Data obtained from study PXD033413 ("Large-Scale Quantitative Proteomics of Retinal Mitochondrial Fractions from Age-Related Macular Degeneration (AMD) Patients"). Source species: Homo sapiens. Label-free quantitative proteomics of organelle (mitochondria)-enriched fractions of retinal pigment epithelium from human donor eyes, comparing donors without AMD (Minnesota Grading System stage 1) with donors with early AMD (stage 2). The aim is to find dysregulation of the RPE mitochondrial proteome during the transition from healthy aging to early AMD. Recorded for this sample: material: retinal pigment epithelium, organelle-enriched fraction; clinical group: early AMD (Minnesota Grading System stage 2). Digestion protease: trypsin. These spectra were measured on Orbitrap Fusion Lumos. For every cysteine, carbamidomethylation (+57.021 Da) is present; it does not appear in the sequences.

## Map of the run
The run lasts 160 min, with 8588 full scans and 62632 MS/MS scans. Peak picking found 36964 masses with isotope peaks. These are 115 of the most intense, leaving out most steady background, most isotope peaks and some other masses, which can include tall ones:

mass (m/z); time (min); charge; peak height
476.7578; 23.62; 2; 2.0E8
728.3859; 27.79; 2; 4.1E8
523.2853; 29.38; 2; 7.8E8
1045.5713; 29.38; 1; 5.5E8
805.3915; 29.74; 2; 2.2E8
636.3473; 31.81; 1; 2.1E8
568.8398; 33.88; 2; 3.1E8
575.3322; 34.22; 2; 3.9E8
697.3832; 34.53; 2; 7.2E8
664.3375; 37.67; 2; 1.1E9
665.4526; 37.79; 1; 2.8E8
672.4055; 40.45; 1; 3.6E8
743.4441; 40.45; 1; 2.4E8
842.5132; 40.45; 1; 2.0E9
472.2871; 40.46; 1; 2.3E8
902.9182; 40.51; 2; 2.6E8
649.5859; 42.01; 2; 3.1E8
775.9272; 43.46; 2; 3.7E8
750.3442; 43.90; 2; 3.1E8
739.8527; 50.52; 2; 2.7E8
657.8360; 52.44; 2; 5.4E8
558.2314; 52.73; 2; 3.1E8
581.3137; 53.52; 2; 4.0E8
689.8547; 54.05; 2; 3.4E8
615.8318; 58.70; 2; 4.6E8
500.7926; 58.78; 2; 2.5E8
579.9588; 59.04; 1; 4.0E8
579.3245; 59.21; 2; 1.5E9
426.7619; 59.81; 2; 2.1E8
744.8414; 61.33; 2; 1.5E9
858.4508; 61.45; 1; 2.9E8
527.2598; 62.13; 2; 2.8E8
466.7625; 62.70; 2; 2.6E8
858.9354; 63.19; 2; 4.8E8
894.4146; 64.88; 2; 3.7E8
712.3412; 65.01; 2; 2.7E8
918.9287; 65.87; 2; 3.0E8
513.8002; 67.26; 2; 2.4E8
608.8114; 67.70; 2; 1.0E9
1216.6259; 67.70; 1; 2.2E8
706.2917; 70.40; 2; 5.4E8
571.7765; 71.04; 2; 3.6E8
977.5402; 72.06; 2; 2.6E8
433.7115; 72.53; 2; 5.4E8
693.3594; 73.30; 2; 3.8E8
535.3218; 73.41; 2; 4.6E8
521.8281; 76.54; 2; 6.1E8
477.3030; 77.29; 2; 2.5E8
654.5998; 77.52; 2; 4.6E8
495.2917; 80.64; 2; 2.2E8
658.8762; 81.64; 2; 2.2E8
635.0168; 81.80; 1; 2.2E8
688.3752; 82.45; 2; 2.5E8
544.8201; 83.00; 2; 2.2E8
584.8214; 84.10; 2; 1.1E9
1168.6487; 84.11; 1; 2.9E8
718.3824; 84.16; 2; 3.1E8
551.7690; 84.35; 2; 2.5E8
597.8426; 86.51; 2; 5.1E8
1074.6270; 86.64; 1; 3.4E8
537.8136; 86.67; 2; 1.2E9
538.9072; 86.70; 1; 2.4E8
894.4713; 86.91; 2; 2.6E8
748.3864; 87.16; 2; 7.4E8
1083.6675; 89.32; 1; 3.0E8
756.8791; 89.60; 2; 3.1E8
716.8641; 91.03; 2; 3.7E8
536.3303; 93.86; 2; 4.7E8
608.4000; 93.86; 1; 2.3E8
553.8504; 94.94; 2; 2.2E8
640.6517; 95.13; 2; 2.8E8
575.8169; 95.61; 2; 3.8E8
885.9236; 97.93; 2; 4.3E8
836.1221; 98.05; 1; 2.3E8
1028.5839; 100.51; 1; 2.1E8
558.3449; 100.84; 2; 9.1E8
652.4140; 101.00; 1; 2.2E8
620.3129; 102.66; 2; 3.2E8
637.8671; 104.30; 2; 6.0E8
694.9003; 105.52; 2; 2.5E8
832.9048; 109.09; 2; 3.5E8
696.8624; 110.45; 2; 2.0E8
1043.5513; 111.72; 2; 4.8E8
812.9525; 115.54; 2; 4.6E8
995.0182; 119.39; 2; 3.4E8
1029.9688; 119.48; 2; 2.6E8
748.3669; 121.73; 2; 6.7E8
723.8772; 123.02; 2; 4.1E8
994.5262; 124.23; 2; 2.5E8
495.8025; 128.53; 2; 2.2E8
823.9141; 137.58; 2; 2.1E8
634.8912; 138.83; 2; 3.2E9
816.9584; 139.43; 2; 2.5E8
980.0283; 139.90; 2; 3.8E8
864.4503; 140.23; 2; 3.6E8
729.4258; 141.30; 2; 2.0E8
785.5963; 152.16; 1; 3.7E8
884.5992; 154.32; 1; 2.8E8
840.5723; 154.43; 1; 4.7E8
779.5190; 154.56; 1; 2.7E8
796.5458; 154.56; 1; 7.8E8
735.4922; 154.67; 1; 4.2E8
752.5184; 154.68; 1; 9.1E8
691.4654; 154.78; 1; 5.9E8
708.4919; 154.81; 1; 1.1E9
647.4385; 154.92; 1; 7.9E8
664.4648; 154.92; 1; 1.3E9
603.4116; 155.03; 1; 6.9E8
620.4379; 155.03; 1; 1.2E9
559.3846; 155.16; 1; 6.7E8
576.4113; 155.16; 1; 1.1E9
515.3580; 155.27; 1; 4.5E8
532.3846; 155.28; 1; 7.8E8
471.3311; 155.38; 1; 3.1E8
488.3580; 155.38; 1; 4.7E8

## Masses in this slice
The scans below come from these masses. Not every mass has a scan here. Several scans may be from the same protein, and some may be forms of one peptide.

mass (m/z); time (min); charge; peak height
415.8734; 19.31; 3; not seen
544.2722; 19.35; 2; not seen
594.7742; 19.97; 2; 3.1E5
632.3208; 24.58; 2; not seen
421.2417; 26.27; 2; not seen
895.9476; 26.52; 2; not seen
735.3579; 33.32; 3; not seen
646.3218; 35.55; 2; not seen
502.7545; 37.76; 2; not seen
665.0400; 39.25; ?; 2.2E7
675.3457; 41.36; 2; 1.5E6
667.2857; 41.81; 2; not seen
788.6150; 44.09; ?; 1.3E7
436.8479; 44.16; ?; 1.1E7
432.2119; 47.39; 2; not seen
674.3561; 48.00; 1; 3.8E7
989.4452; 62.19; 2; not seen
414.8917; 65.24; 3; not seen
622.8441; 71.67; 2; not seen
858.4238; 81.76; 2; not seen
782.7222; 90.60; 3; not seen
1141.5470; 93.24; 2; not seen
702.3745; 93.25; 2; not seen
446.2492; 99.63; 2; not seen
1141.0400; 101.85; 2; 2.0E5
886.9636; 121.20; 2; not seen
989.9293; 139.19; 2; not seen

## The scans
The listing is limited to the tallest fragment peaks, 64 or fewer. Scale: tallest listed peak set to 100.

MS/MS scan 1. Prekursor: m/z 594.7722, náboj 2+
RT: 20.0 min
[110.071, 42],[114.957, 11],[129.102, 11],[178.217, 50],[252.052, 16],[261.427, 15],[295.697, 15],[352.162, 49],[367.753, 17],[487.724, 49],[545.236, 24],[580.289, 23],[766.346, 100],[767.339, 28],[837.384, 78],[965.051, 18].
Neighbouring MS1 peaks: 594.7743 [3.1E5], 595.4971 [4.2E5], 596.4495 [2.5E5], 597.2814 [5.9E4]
Putative peptide: VDHAGEYGANR
How sure: very strong, 99%
From: NADPH-dependent 3-demethoxyubiquinone 3-hydroxylase, mitochondrial (COQ7, Q99807)
Fragment annotation: 110.071 H immonium, 352.162 b3, 487.724 y9^2, 545.236 y10^2, 580.289 y5, 766.346 y7, 837.384 y8

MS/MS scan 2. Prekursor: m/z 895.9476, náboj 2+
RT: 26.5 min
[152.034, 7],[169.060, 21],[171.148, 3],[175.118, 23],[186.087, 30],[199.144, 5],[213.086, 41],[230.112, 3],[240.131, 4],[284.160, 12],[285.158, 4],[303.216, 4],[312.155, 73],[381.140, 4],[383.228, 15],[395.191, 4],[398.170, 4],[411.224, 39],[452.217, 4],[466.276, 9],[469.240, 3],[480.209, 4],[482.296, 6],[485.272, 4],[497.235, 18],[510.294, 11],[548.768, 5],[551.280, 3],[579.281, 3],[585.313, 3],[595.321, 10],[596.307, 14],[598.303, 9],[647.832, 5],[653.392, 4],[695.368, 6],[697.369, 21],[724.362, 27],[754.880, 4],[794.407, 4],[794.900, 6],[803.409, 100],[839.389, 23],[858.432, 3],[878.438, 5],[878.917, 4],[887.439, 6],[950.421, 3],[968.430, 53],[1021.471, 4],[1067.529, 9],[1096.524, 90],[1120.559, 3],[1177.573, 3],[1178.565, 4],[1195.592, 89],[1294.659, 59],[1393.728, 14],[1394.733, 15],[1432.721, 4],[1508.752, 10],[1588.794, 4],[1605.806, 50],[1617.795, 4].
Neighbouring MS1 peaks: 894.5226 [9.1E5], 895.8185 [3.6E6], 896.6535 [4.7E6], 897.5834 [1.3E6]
Putative peptide: GQPDVVVKEDEEYKR
How sure: very strong, 99%
From: Acetyl-CoA acetyltransferase, mitochondrial (ACAT1, P24752)
Fragment annotation: 169.060 b2-NH3, 171.148 internal VV-CO, 175.118 y1, 186.087 b2, 199.144 internal VV, 213.086 internal PD, 303.216 y2, 312.155 internal PDV, 381.140 b4-NH3, 398.170 b4, 411.224 internal PDVV, 466.276 y3, 469.240 a5, 480.209 b5-NH3, 497.235 b5, 510.294 internal PDVVV, 548.768 y8^2, 579.281 b6-NH3, 595.321 y4, 596.307 b6, 598.303 y9^2, 647.832 y10^2, 695.368 b7, 697.369 y11^2, 724.362 y5, 754.880 y12^2, 794.407 y13-H2O^2, 794.900 y13-NH3^2, 803.409 y13^2, 839.389 y6, 858.432 y14-H2O^2, 887.439 precursor-NH3^2, 950.421 y7-H2O, 968.430 y7, 1067.529 b10, 1096.524 y8, 1177.573 y9-H2O, 1178.565 b11-H2O, 1195.592 y9, 1294.659 y10, 1393.728 y11, 1394.733 y11 isotope, 1508.752 y12, 1588.794 y13-NH3, 1605.806 y13

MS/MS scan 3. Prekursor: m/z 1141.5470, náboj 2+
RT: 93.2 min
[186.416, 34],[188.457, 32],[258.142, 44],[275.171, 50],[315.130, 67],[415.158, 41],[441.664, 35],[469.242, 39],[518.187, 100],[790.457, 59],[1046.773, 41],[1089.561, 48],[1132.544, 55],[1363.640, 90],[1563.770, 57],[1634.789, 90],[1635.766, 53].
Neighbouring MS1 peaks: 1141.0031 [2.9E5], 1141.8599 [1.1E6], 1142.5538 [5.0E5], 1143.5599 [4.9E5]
Putative peptide: QGEYGLASICNGGGGASAMLIQK
How sure: strong, 90%
From: Acetyl-CoA acetyltransferase, mitochondrial (ACAT1, P24752)
Fragment annotation: 258.142 y2-NH3, 275.171 y2, 315.130 b3, 518.187 b5-NH3, 790.457 y7, 1089.561 y12, 1132.544 precursor-H2O^2, 1363.640 y14, 1563.770 y16, 1634.789 y17

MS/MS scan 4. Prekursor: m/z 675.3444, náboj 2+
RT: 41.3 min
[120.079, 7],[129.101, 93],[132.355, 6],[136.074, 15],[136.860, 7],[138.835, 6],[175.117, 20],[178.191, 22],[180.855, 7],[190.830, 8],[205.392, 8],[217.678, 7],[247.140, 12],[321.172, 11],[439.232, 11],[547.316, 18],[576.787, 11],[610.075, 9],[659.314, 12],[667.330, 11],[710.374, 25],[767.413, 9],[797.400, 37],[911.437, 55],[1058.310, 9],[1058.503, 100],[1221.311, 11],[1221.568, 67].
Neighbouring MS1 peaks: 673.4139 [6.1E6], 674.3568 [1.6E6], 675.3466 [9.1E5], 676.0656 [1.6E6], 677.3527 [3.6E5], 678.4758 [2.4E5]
Putative peptide: KYFNSYTLTGR
How sure: very strong, 99%
From: ATP synthase F(0) complex subunit k, mitochondrial (ATP5MK, Q96IX5)
Fragment annotation: 120.079 F immonium, 136.074 Y immonium, 175.117 y1, 439.232 b3, 547.316 y5, 710.374 y6, 797.400 y7, 911.437 y8, 1058.503 y9, 1221.568 y10

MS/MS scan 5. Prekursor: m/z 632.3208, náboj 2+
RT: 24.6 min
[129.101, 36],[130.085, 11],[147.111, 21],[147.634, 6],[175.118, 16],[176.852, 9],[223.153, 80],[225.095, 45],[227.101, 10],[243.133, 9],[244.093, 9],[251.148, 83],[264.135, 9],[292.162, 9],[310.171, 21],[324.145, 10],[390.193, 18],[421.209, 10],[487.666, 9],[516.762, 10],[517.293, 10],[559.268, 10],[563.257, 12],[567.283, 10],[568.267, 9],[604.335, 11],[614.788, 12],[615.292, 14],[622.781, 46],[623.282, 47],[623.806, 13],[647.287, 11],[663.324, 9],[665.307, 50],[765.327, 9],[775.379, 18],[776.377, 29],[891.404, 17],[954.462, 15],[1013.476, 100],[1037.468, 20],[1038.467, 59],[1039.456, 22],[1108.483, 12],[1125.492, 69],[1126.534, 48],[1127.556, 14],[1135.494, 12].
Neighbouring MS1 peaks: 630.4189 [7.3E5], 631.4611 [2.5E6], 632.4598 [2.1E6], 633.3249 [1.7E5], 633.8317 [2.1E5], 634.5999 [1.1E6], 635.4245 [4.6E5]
Putative peptide: HLGYKPEEYK
How sure: very strong, 99%
From: Unconventional myosin-Ic (MYO1C, O00159)
Fragment annotation: 129.101 y1-H2O, 130.085 y1-NH3, 147.111 y1, 223.153 a2, 251.148 b2, 292.162 y2-H2O, 310.171 y2, 421.209 y3-H2O, 559.268 b9^2, 568.267 y4, 623.806 precursor-NH3^2, 647.287 y5-H2O, 665.307 y5, 775.379 y6-H2O, 776.377 y6-NH3, 954.462 b8, 1013.476 y8

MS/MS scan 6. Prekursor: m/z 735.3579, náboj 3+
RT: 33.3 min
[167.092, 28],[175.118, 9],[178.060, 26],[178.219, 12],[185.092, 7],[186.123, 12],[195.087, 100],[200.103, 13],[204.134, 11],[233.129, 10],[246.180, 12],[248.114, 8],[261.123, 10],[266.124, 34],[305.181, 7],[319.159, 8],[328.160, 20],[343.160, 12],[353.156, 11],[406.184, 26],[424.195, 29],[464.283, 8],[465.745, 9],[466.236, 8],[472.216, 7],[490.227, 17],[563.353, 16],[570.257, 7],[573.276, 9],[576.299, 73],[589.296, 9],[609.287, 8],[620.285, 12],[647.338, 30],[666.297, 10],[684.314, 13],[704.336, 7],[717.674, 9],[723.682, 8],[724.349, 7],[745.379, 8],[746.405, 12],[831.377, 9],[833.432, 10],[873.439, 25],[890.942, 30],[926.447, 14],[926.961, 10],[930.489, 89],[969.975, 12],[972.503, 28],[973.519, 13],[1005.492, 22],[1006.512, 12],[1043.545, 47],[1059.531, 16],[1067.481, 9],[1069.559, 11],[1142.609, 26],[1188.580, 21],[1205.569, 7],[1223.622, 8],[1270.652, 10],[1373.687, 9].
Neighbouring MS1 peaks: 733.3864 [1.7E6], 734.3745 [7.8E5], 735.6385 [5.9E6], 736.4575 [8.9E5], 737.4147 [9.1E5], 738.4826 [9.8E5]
Putative peptide: GHASAPYFGKEEPSVAPSSTGK
How sure: very strong, 99%
From: NADH dehydrogenase [ubiquinone] 1 alpha subcomplex assembly factor 2 (NDUFAF2, Q8N183)
Fragment annotation: 167.092 a2, 185.092 internal PS, 186.123 y2-H2O, 195.087 b2, 204.134 y2, 248.114 b3-H2O, 261.123 b6^2, 266.124 b3, 305.181 y3, 343.160 internal APSS, 353.156 b4, 406.184 b5-H2O, 424.195 b5, 465.745 y10^2, 573.276 b11^2, 576.299 y6, 647.338 y7, 666.297 b7-H2O, 684.314 b7, 746.405 y8, 831.377 b8, 833.432 y9, 890.942 y17^2, 926.447 y18^2, 930.489 y10, 969.975 y19^2, 1005.492 y20^2, 1059.531 y11, 1188.580 y12, 1373.687 y14
Likely co-fragmented peptide: AQQVAVQEQEIAR (2+, m/z 735.39): 175.118 y1, 200.103 b2, 328.160 b3, 745.379 y6, 873.439 y7, 972.503 y8, 1043.545 y9, 1142.609 y10

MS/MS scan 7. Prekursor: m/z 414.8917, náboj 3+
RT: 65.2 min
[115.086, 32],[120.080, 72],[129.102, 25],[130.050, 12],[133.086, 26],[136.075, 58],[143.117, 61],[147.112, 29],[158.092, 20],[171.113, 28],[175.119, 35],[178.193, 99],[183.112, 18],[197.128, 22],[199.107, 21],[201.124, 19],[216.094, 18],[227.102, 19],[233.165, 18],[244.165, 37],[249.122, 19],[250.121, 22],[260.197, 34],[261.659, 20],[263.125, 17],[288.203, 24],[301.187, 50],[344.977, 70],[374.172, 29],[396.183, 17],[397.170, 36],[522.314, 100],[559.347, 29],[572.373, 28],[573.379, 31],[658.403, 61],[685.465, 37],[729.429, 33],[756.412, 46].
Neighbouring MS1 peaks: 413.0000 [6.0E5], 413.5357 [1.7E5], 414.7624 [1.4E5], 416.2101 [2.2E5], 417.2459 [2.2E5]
Putative peptide: PEFIAYPHLR
How sure: very strong, 99%
From: Cytochrome c oxidase subunit 6A1, mitochondrial (COX6A1, P12074)
Fragment annotation: 120.080 F immonium, 136.075 Y immonium, 158.092 y1-NH3, 175.119 y1, 199.107 a2, 227.102 b2, 261.659 y4^2, 288.203 y2, 374.172 b3, 522.314 y4, 756.412 y6

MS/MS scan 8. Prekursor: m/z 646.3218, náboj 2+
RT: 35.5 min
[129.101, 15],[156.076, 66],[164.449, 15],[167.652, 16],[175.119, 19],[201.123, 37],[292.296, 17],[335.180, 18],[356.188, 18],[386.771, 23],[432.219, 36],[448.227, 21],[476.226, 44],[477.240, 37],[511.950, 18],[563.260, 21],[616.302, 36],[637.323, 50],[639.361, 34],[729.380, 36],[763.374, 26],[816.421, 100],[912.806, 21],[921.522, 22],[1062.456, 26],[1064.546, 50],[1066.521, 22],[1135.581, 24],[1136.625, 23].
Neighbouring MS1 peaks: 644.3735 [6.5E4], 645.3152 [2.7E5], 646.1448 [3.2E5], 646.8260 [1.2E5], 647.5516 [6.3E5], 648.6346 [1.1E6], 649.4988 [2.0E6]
Putative peptide: [-17.0265]-QNIHSLSPQER
How sure: very strong, 99%
From: L-dopachrome tautomerase (DCT, P40126)
Fragment annotation: 175.119 y1, 201.123 internal SL, 356.188 y6-H2O^2, 432.219 y3, 448.227 a4, 476.226 b4, 477.240 y8^2, 563.260 b5, 616.302 y5, 637.323 precursor-H2O^2, 729.380 y6, 763.374 b7, 816.421 y7

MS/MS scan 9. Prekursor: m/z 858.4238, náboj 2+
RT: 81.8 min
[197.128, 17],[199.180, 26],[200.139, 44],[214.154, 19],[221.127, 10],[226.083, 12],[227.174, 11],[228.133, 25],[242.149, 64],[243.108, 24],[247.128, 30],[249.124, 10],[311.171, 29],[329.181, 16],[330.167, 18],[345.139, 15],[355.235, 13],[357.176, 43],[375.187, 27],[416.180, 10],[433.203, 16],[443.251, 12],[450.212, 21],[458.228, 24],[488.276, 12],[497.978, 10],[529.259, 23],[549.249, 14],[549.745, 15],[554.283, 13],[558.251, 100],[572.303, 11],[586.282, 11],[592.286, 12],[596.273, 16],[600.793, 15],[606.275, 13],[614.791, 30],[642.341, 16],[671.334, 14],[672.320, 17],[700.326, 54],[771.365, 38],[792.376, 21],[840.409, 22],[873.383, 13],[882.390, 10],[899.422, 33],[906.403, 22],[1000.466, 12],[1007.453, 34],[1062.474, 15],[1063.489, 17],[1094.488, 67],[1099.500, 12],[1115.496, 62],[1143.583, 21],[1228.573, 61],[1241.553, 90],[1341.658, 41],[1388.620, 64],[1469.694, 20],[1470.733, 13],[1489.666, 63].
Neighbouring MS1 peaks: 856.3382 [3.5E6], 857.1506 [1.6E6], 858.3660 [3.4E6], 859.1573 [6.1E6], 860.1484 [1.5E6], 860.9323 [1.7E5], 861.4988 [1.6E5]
Putative peptide: NQKDDVAQTDLLQID
How sure: very strong, 99%
From: Amino acid transporter heavy chain SLC3A2 (SLC3A2, P08195)
Fragment annotation: 199.180 internal LL-CO, 214.154 internal LQ-CO, 226.083 b2-NH3, 227.174 internal LL, 242.149 internal LQ, 243.108 b2, 247.128 y2, 330.167 internal TDL, 345.139 internal QTD, 355.235 internal LLQ, 357.176 y3-H2O, 375.187 y3, 416.180 internal AQTD, 443.251 internal TDLL, 450.212 b8^2, 488.276 y4, 549.249 b10-H2O^2, 549.745 b10-NH3^2, 558.251 b10^2, 606.275 b11-NH3^2, 614.791 b11^2, 671.334 b12^2, 700.326 b6, 771.365 b7, 882.390 b8-NH3, 899.422 b8, 1000.466 b9, 1115.496 b10, 1228.573 b11, 1341.658 b12

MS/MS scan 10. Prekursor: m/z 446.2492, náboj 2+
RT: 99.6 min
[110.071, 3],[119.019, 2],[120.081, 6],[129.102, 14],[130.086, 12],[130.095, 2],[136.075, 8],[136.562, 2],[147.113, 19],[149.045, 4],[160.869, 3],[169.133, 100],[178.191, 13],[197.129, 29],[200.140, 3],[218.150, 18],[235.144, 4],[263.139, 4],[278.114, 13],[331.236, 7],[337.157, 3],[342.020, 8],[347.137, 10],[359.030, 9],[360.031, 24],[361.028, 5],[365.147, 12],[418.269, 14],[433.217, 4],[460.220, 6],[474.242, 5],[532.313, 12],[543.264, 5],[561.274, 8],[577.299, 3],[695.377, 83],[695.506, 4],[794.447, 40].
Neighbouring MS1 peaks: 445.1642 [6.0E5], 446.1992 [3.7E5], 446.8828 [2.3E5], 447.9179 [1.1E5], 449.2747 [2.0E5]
Putative peptide: PVYNSLAK
How sure: very strong, 99%
From: Protein disulfide-isomerase A4 (PDIA4, P13667)
Fragment annotation: 129.102 y1-H2O, 130.086 y1-NH3, 136.075 Y immonium, 147.113 y1, 169.133 a2, 197.129 b2, 200.140 y2-H2O, 218.150 y2, 235.144 internal VY-CO, 263.139 internal VY, 278.114 internal YN, 331.236 y3, 347.137 internal YNS-H2O, 365.147 internal YNS, 418.269 y4, 474.242 b4, 532.313 y5, 543.264 b5-H2O, 561.274 b5, 695.377 y6, 794.447 y7

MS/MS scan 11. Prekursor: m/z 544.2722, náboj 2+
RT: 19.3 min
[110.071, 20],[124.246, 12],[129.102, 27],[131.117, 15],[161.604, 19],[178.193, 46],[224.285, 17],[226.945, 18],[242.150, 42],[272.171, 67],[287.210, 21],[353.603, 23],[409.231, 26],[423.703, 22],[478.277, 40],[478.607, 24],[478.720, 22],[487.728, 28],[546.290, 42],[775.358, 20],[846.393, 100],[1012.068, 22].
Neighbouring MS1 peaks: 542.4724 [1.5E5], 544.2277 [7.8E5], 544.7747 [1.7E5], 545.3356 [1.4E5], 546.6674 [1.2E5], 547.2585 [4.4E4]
Putative peptide: IQANDHHPR
How sure: very strong, 99%
From: Cationic amino acid transporter 2 (SLC7A2, P52569)
Fragment annotation: 110.071 H immonium, 242.150 b2, 272.171 y2, 409.231 y3, 423.703 y7^2, 478.720 y8-H2O^2, 487.728 y8^2, 546.290 y4, 775.358 y6, 846.393 y7

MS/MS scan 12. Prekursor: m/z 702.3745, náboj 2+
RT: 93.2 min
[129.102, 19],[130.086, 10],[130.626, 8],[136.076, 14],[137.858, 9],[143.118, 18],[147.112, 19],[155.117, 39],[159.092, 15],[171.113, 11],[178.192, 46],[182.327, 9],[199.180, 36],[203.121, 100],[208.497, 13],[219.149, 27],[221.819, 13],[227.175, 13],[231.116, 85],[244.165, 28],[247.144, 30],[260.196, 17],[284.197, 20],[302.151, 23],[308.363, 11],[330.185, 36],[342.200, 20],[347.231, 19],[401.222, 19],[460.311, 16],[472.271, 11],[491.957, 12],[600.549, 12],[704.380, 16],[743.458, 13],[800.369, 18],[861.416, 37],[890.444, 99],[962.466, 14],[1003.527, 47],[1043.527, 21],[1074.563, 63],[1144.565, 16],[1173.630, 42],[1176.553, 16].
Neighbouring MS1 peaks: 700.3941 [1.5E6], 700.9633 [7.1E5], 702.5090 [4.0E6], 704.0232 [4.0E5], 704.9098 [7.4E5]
Putative peptide: VMVALGEEDLSIK
How sure: very strong, 99%
From: [Pyruvate dehydrogenase (acetyl-transferring)] kinase isozyme 2, mitochondrial (PDK2, Q15119)
Fragment annotation: 129.102 y1-H2O, 130.086 y1-NH3, 143.118 internal VA-CO, 147.112 y1, 171.113 internal VA, 203.121 a2, 231.116 b2, 260.196 y2, 284.197 internal VAL, 302.151 internal MVA, 330.185 b3, 347.231 y3, 401.222 b4, 460.311 y4, 704.380 y6, 890.444 y8, 1003.527 y9, 1074.563 y10, 1173.630 y11

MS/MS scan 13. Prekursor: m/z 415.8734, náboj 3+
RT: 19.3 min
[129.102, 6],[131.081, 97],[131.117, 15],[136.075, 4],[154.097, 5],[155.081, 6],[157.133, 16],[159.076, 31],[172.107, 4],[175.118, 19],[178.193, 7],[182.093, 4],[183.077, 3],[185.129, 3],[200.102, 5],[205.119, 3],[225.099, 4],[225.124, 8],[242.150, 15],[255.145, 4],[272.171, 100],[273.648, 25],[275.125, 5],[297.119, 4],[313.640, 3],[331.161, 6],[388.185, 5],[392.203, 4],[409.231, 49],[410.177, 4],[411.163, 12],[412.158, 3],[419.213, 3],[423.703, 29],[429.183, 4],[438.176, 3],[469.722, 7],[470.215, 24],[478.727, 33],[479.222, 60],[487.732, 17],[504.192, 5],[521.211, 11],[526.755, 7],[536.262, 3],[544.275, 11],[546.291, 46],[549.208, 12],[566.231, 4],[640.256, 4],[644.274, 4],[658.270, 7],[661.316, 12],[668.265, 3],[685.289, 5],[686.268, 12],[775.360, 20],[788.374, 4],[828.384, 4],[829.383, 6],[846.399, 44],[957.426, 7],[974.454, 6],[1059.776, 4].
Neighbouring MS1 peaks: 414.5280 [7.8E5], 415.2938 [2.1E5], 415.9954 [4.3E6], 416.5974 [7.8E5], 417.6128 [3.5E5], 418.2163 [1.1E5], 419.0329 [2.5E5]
Compared with scan 11, this peptide measures about 158.07 Da heavier. The peaks in common include scan 11's y2, y3, y4, y6, y7 and y7^2.
Putative peptide: SAIQANDHHPR
How sure: very strong, 99%
From: Cationic amino acid transporter 2 (SLC7A2, P52569)
Fragment annotation: 131.081 a2, 157.133 internal AI-CO, 159.076 b2, 172.107 internal QA-CO, 175.118 y1, 185.129 internal AI, 200.102 internal QA, 205.119 y3^2, 242.150 internal IQ, 255.145 y2-NH3, 272.171 y2, 273.648 y4^2, 275.125 internal HH, 331.161 y5^2, 388.185 y6^2, 392.203 y3-NH3, 409.231 y3, 423.703 y7^2, 438.176 internal ANDH, 478.727 b9-H2O^2, 479.222 y8-NH3^2, 487.732 b9^2, 504.192 internal NDHH, 544.275 y9^2, 546.291 y4, 661.316 y5, 775.360 y6, 828.384 y7-H2O, 829.383 y7-NH3, 846.399 y7, 957.426 b9-NH3, 974.454 b9

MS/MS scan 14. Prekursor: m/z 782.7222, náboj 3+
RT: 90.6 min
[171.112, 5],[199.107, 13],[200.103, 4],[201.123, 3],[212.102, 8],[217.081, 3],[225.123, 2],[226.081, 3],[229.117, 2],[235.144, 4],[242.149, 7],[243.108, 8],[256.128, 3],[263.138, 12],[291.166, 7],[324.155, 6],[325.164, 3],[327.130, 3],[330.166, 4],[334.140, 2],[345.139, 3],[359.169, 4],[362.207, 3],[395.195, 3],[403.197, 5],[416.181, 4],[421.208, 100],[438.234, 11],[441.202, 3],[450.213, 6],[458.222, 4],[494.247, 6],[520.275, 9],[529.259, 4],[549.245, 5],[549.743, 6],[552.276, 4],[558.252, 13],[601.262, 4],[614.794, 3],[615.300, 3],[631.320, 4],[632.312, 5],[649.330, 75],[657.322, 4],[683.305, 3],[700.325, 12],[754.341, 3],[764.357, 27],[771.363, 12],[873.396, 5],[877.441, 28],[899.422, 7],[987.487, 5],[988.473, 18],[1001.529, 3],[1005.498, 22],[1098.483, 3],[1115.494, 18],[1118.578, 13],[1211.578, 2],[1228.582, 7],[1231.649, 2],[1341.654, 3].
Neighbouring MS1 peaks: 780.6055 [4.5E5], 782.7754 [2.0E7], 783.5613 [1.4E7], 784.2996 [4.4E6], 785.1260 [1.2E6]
Relative to scan 9, the neutral mass is about 630.31 Da heavier. Recurring here: that scan's b7, b8, b8^2, b10, b10^2, b11, b11^2 and b12. Moved by the same mass: that scan's y2 to 877.441 (y8 here), y3 to 1005.498 (y9 here), y4 to 1118.578 (y10 here).
Putative peptide: NQKDDVAQTDLLQIDPNFGSK
How sure: very strong, 99%
From: Amino acid transporter heavy chain SLC3A2 (SLC3A2, P08195)
Fragment annotation: 171.112 internal VA, 200.103 internal AQ, 201.123 internal DL-CO, 212.102 internal PN, 217.081 internal TD, 226.081 b2-NH3, 229.117 internal DL, 242.149 internal LQ, 243.108 b2, 291.166 y3, 325.164 y6^2, 327.130 internal DPN, 330.166 internal TDL, 345.139 internal QTD, 359.169 internal PNF, 421.208 y4-NH3, 438.234 y4, 450.213 b8^2, 458.222 internal KDDV, 494.247 y9-H2O^2, 549.245 b10-H2O^2, 549.743 b10-NH3^2, 552.276 y5, 558.252 b10^2, 601.262 b5, 614.794 b11^2, 615.300 b11^2 isotope, 631.320 y6-H2O, 649.330 y6, 683.305 b6-NH3, 700.325 b6, 754.341 b7-NH3, 764.357 y7, 771.363 b7, 877.441 y8, 899.422 b8, 987.487 y9-H2O, 988.473 y18^2, 1005.498 y9, 1115.494 b10, 1118.578 y10, 1228.582 b11, 1341.654 b12

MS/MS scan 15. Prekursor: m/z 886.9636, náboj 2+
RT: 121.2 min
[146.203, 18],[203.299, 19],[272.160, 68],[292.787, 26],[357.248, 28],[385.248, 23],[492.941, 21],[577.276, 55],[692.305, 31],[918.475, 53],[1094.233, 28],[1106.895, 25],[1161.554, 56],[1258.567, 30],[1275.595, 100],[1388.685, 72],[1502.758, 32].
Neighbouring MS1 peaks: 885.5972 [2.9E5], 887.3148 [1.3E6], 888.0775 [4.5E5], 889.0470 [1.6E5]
Putative peptide: TGIILNNELLDLCER
How sure: very strong, 99%
From: Glutathione hydrolase 5 proenzyme (GGT5, P36269)
Fragment annotation: 272.160 b3, 357.248 a4, 385.248 b4, 577.276 y4, 692.305 y5, 918.475 y7, 1161.554 y9, 1258.567 y10-NH3, 1275.595 y10, 1388.685 y11

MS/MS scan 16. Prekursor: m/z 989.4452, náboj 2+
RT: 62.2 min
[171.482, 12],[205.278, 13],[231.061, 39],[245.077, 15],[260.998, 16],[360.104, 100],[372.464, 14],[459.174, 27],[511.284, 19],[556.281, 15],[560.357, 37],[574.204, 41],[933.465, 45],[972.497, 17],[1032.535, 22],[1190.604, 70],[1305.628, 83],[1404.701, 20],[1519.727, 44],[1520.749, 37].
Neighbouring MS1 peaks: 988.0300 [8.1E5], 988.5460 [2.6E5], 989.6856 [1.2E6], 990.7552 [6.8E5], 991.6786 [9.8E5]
Putative peptide: unidentified

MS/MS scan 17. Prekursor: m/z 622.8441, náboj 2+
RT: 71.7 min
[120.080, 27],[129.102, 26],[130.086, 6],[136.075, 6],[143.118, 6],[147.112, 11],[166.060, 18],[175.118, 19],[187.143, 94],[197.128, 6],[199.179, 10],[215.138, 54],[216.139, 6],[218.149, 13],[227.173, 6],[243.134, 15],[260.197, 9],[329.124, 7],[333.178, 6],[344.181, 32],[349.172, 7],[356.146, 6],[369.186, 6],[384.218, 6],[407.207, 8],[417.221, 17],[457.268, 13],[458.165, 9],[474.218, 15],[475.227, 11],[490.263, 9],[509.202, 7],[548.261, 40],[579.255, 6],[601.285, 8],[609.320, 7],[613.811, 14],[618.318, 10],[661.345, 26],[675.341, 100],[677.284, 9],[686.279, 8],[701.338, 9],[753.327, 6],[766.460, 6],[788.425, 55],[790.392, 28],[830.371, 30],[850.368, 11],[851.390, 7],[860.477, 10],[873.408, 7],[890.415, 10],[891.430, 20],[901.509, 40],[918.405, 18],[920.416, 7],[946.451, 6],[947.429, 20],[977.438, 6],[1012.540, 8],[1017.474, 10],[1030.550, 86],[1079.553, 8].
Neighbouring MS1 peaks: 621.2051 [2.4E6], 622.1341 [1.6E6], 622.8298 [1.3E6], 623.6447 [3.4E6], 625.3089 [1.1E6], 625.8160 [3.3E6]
Putative peptide: TIELLGQEVSR
How sure: very strong, 99%
From: Angiopoietin-like protein 8 (ANGPTL8, Q6UXH0)
Fragment annotation: 175.118 y1, 187.143 a2, 197.128 b2-H2O, 199.179 internal LL-CO, 215.138 b2, 227.173 internal LL, 243.134 internal IE, 344.181 b3, 457.268 b4, 490.263 y4, 618.318 y5, 675.341 y6, 788.425 y7, 901.509 y8, 1012.540 y9-H2O, 1030.550 y9
Likely co-fragmented peptide: KCVSPEEFTEIMNQR (3+, m/z 623.29): 417.221 y3, 548.261 y4, 661.345 y5, 790.392 y6, 830.371 b7, 891.430 y7, 977.438 b8

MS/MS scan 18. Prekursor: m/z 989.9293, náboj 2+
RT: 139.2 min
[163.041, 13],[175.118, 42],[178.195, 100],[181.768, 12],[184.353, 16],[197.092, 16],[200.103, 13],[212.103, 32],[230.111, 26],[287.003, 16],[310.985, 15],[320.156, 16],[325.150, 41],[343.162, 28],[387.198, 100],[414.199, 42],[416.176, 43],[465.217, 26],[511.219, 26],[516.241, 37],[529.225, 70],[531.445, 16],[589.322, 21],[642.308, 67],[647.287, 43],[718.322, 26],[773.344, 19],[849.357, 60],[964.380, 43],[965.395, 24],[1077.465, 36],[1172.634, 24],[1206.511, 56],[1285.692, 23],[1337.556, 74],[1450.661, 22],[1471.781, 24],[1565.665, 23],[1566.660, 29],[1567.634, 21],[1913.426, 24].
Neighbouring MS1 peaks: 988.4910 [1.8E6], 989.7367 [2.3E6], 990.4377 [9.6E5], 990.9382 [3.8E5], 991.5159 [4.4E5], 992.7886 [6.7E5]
Putative peptide: [+42.0106]-ATQADLMELDMAMEPDR
How sure: very strong, 99%
From: Catenin beta-1 (CTNNB1, P35222)
Fragment annotation: 175.118 y1, 197.092 b2-H2O, 200.103 internal QA, 325.150 b3-H2O, 343.162 b3, 387.198 y3, 414.199 b4, 416.176 internal TQAD, 511.219 b5-H2O, 516.241 y4, 529.225 b5, 642.308 b6, 647.287 y5, 718.322 y6, 773.344 b7, 849.357 y7, 964.380 y8, 1077.465 y9, 1206.511 y10, 1337.556 y11, 1565.665 y13, 1566.660 y13 isotope

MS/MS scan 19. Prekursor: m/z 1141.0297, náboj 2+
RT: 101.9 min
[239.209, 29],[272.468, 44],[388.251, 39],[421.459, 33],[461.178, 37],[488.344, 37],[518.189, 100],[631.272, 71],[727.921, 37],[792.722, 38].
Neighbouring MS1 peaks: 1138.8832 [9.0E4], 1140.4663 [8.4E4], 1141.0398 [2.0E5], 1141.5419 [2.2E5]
Putative peptide: [-17.0265]-QGEYGLASICNGGGGASAM[+15.9949]LIQK
How sure: weak, 60%
From: Acetyl-CoA acetyltransferase, mitochondrial (ACAT1, P24752), if the peptide is right
Fragment annotation: 388.251 y3, 518.189 b5, 631.272 b6

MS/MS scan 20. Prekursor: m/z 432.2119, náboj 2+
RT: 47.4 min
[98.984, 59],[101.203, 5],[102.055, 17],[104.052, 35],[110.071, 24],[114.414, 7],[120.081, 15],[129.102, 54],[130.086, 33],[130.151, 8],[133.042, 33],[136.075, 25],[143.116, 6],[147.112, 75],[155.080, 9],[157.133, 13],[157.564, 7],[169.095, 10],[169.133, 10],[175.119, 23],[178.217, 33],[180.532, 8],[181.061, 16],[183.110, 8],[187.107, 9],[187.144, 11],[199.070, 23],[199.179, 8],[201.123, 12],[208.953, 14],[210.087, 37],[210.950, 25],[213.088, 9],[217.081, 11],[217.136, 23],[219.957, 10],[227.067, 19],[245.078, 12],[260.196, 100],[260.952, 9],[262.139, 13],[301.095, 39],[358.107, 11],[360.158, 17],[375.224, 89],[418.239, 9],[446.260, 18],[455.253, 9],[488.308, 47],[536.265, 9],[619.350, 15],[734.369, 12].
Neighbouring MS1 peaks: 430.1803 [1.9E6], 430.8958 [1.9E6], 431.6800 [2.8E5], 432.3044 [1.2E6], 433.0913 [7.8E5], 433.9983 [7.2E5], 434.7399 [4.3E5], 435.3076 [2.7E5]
Putative peptide: EDMIDIK
How sure: very strong, 99%
From: Ras-related protein Rab-6A (RAB6A, P20340)
Fragment annotation: 102.055 a1, 104.052 M immonium, 129.102 y1-H2O, 130.086 y1-NH3, 147.112 y1, 217.081 a2, 227.067 b2-H2O, 245.078 b2, 260.196 y2, 358.107 b3-H2O, 360.158 internal DMI, 375.224 y3, 488.308 y4, 619.350 y5, 734.369 y6

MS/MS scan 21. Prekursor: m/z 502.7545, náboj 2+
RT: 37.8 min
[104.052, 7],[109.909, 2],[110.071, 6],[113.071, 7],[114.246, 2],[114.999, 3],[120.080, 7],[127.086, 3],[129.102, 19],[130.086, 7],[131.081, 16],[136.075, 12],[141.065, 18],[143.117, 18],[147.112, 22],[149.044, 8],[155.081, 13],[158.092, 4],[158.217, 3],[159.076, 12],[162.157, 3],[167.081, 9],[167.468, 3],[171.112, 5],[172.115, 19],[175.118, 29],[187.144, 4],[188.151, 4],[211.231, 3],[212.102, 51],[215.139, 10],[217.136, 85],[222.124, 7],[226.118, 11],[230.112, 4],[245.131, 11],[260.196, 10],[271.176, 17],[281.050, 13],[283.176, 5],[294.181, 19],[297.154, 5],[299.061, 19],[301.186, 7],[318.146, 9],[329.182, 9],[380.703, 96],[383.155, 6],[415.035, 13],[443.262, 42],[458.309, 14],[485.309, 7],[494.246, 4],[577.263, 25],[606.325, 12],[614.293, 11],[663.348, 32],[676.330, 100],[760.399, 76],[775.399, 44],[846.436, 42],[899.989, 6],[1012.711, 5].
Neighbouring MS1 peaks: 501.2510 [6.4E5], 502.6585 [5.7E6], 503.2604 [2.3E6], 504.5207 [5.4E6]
Putative peptide: GTAVVN[-17.0265]GEFK
How sure: moderate, 70%
From: Thioredoxin-dependent peroxide reductase, mitochondrial (PRDX3, P30048), if the peptide is right
Fragment annotation: 120.080 F immonium, 129.102 y1-H2O, 130.086 y1-NH3, 131.081 a2, 141.065 b2-H2O, 147.112 y1, 159.076 b2, 212.102 b3-H2O, 230.112 b3, 294.181 y2, 301.186 a4, 329.182 b4, 383.155 internal VN[-17.0265]GE, 494.246 precursor-NH3^2, 577.263 y5, 676.330 y6, 775.399 y7, 846.436 y8

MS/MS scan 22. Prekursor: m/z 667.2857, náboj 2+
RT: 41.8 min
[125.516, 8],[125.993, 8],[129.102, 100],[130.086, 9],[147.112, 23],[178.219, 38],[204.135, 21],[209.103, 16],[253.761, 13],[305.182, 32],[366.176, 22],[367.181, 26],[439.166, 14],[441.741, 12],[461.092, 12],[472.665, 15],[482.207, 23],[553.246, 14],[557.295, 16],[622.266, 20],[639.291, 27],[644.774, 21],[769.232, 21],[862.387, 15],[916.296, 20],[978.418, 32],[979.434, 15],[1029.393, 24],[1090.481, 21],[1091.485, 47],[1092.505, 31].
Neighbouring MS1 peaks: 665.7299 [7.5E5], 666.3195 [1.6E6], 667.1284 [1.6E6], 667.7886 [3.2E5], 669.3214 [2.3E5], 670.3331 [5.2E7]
Putative peptide: CEACHQ[-17.0265]FITGK
How sure: moderate, 70%
From: Actin-binding LIM protein 1 (ABLIM1, O14639), if the peptide is right
Fragment annotation: 129.102 y1-H2O, 130.086 y1-NH3, 147.112 y1, 204.135 y2, 305.182 y3, 769.232 b6, 916.296 b7, 1029.393 b8

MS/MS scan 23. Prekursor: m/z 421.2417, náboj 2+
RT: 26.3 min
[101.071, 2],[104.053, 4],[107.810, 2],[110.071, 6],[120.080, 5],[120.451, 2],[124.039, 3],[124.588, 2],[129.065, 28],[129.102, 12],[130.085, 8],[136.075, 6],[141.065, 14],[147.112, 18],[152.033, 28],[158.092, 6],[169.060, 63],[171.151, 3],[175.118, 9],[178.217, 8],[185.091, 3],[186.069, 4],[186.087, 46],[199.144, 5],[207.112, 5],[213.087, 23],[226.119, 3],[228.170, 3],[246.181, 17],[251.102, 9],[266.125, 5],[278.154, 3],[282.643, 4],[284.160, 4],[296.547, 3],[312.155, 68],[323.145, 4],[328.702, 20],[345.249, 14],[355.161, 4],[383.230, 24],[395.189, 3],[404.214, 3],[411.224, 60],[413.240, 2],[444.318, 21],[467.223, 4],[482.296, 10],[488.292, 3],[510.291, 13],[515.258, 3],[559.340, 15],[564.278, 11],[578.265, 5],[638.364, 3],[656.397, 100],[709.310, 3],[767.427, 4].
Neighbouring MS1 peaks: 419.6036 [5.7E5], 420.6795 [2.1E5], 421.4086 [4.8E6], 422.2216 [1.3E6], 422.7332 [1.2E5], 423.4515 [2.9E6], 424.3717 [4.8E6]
Relative to scan 2, this peptide measures about 949.41 Da lighter. Recurring here: scan 2's b2. Moved by the same mass: scan 2's y8 to 147.112 (y1 here), y9 to 246.181 (y2 here), y10 to 345.249 (y3 here), y11 to 444.318 (y4 here), y12 to 559.340 (y5 here).
Putative peptide: GQPDVVVK
How sure: very strong, 99%
From: Acetyl-CoA acetyltransferase, mitochondrial (ACAT1, P24752)
Fragment annotation: 101.071 Q immonium, 129.102 y1-H2O, 130.085 y1-NH3, 147.112 y1, 158.092 a2, 169.060 b2-NH3, 171.151 internal VV-CO, 185.091 internal PD-CO, 186.087 b2, 199.144 internal VV, 213.087 internal PD, 226.119 internal QP, 228.170 y2-H2O, 246.181 y2, 312.155 internal PDV, 328.702 y6^2, 345.249 y3, 411.224 internal PDVV, 413.240 internal DVVV, 444.318 y4, 510.291 internal PDVVV, 559.340 y5, 656.397 y6, 767.427 y7-NH3

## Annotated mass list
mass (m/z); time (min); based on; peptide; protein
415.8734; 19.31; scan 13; SAIQANDHHPR; SLC7A2
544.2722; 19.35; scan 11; IQANDHHPR; SLC7A2
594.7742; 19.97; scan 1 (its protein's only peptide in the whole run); VDHAGEYGANR; COQ7 (rests on one peptide)
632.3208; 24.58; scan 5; HLGYKPEEYK; MYO1C
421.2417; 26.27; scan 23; GQPDVVVK; ACAT1
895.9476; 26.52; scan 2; GQPDVVVKEDEEYKR; ACAT1
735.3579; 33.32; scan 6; GHASAPYFGKEEPSVAPSSTGK; NDUFAF2
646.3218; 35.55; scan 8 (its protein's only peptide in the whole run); [-17.0265]-QNIHSLSPQER; DCT (rests on one peptide)
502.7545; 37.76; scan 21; GTAVVN[-17.0265]GEFK (uncertain); PRDX3, if the peptide is right
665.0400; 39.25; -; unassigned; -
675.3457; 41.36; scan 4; KYFNSYTLTGR; ATP5MK
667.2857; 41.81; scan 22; CEACHQ[-17.0265]FITGK (uncertain); ABLIM1, if the peptide is right
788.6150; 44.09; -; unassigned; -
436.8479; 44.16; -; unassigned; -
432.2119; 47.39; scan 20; EDMIDIK; RAB6A
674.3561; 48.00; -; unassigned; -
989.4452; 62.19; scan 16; unassigned; -
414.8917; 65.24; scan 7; PEFIAYPHLR; COX6A1
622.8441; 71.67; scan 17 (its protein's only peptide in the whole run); TIELLGQEVSR; ANGPTL8 (rests on one peptide)
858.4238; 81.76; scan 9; NQKDDVAQTDLLQID; SLC3A2
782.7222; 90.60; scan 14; NQKDDVAQTDLLQIDPNFGSK; SLC3A2
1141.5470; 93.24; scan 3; QGEYGLASICNGGGGASAMLIQK; ACAT1
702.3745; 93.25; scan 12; VMVALGEEDLSIK; PDK2
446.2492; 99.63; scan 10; PVYNSLAK; PDIA4
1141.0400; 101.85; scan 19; [-17.0265]-QGEYGLASICNGGGGASAM[+15.9949]LIQK (uncertain); ACAT1, if the peptide is right
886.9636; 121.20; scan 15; TGIILNNELLDLCER; GGT5
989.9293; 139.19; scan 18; [+42.0106]-ATQADLMELDMAMEPDR; CTNNB1

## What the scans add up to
- Scans 2, 3 and 23: 3 peptides of Acetyl-CoA acetyltransferase, mitochondrial (ACAT1, P24752). These scans cover residues 244-258 and 404-426 of its 427 residues. Scan 19 may belong here too.
- Scans 9 and 14: 2 peptides of Amino acid transporter heavy chain SLC3A2 (SLC3A2, P08195). These scans cover residues 267-287 of its 630 residues.
- Scans 11 and 13: 2 peptides of Cationic amino acid transporter 2 (SLC7A2, P52569). These scans cover residues 633-643 of its 658 residues.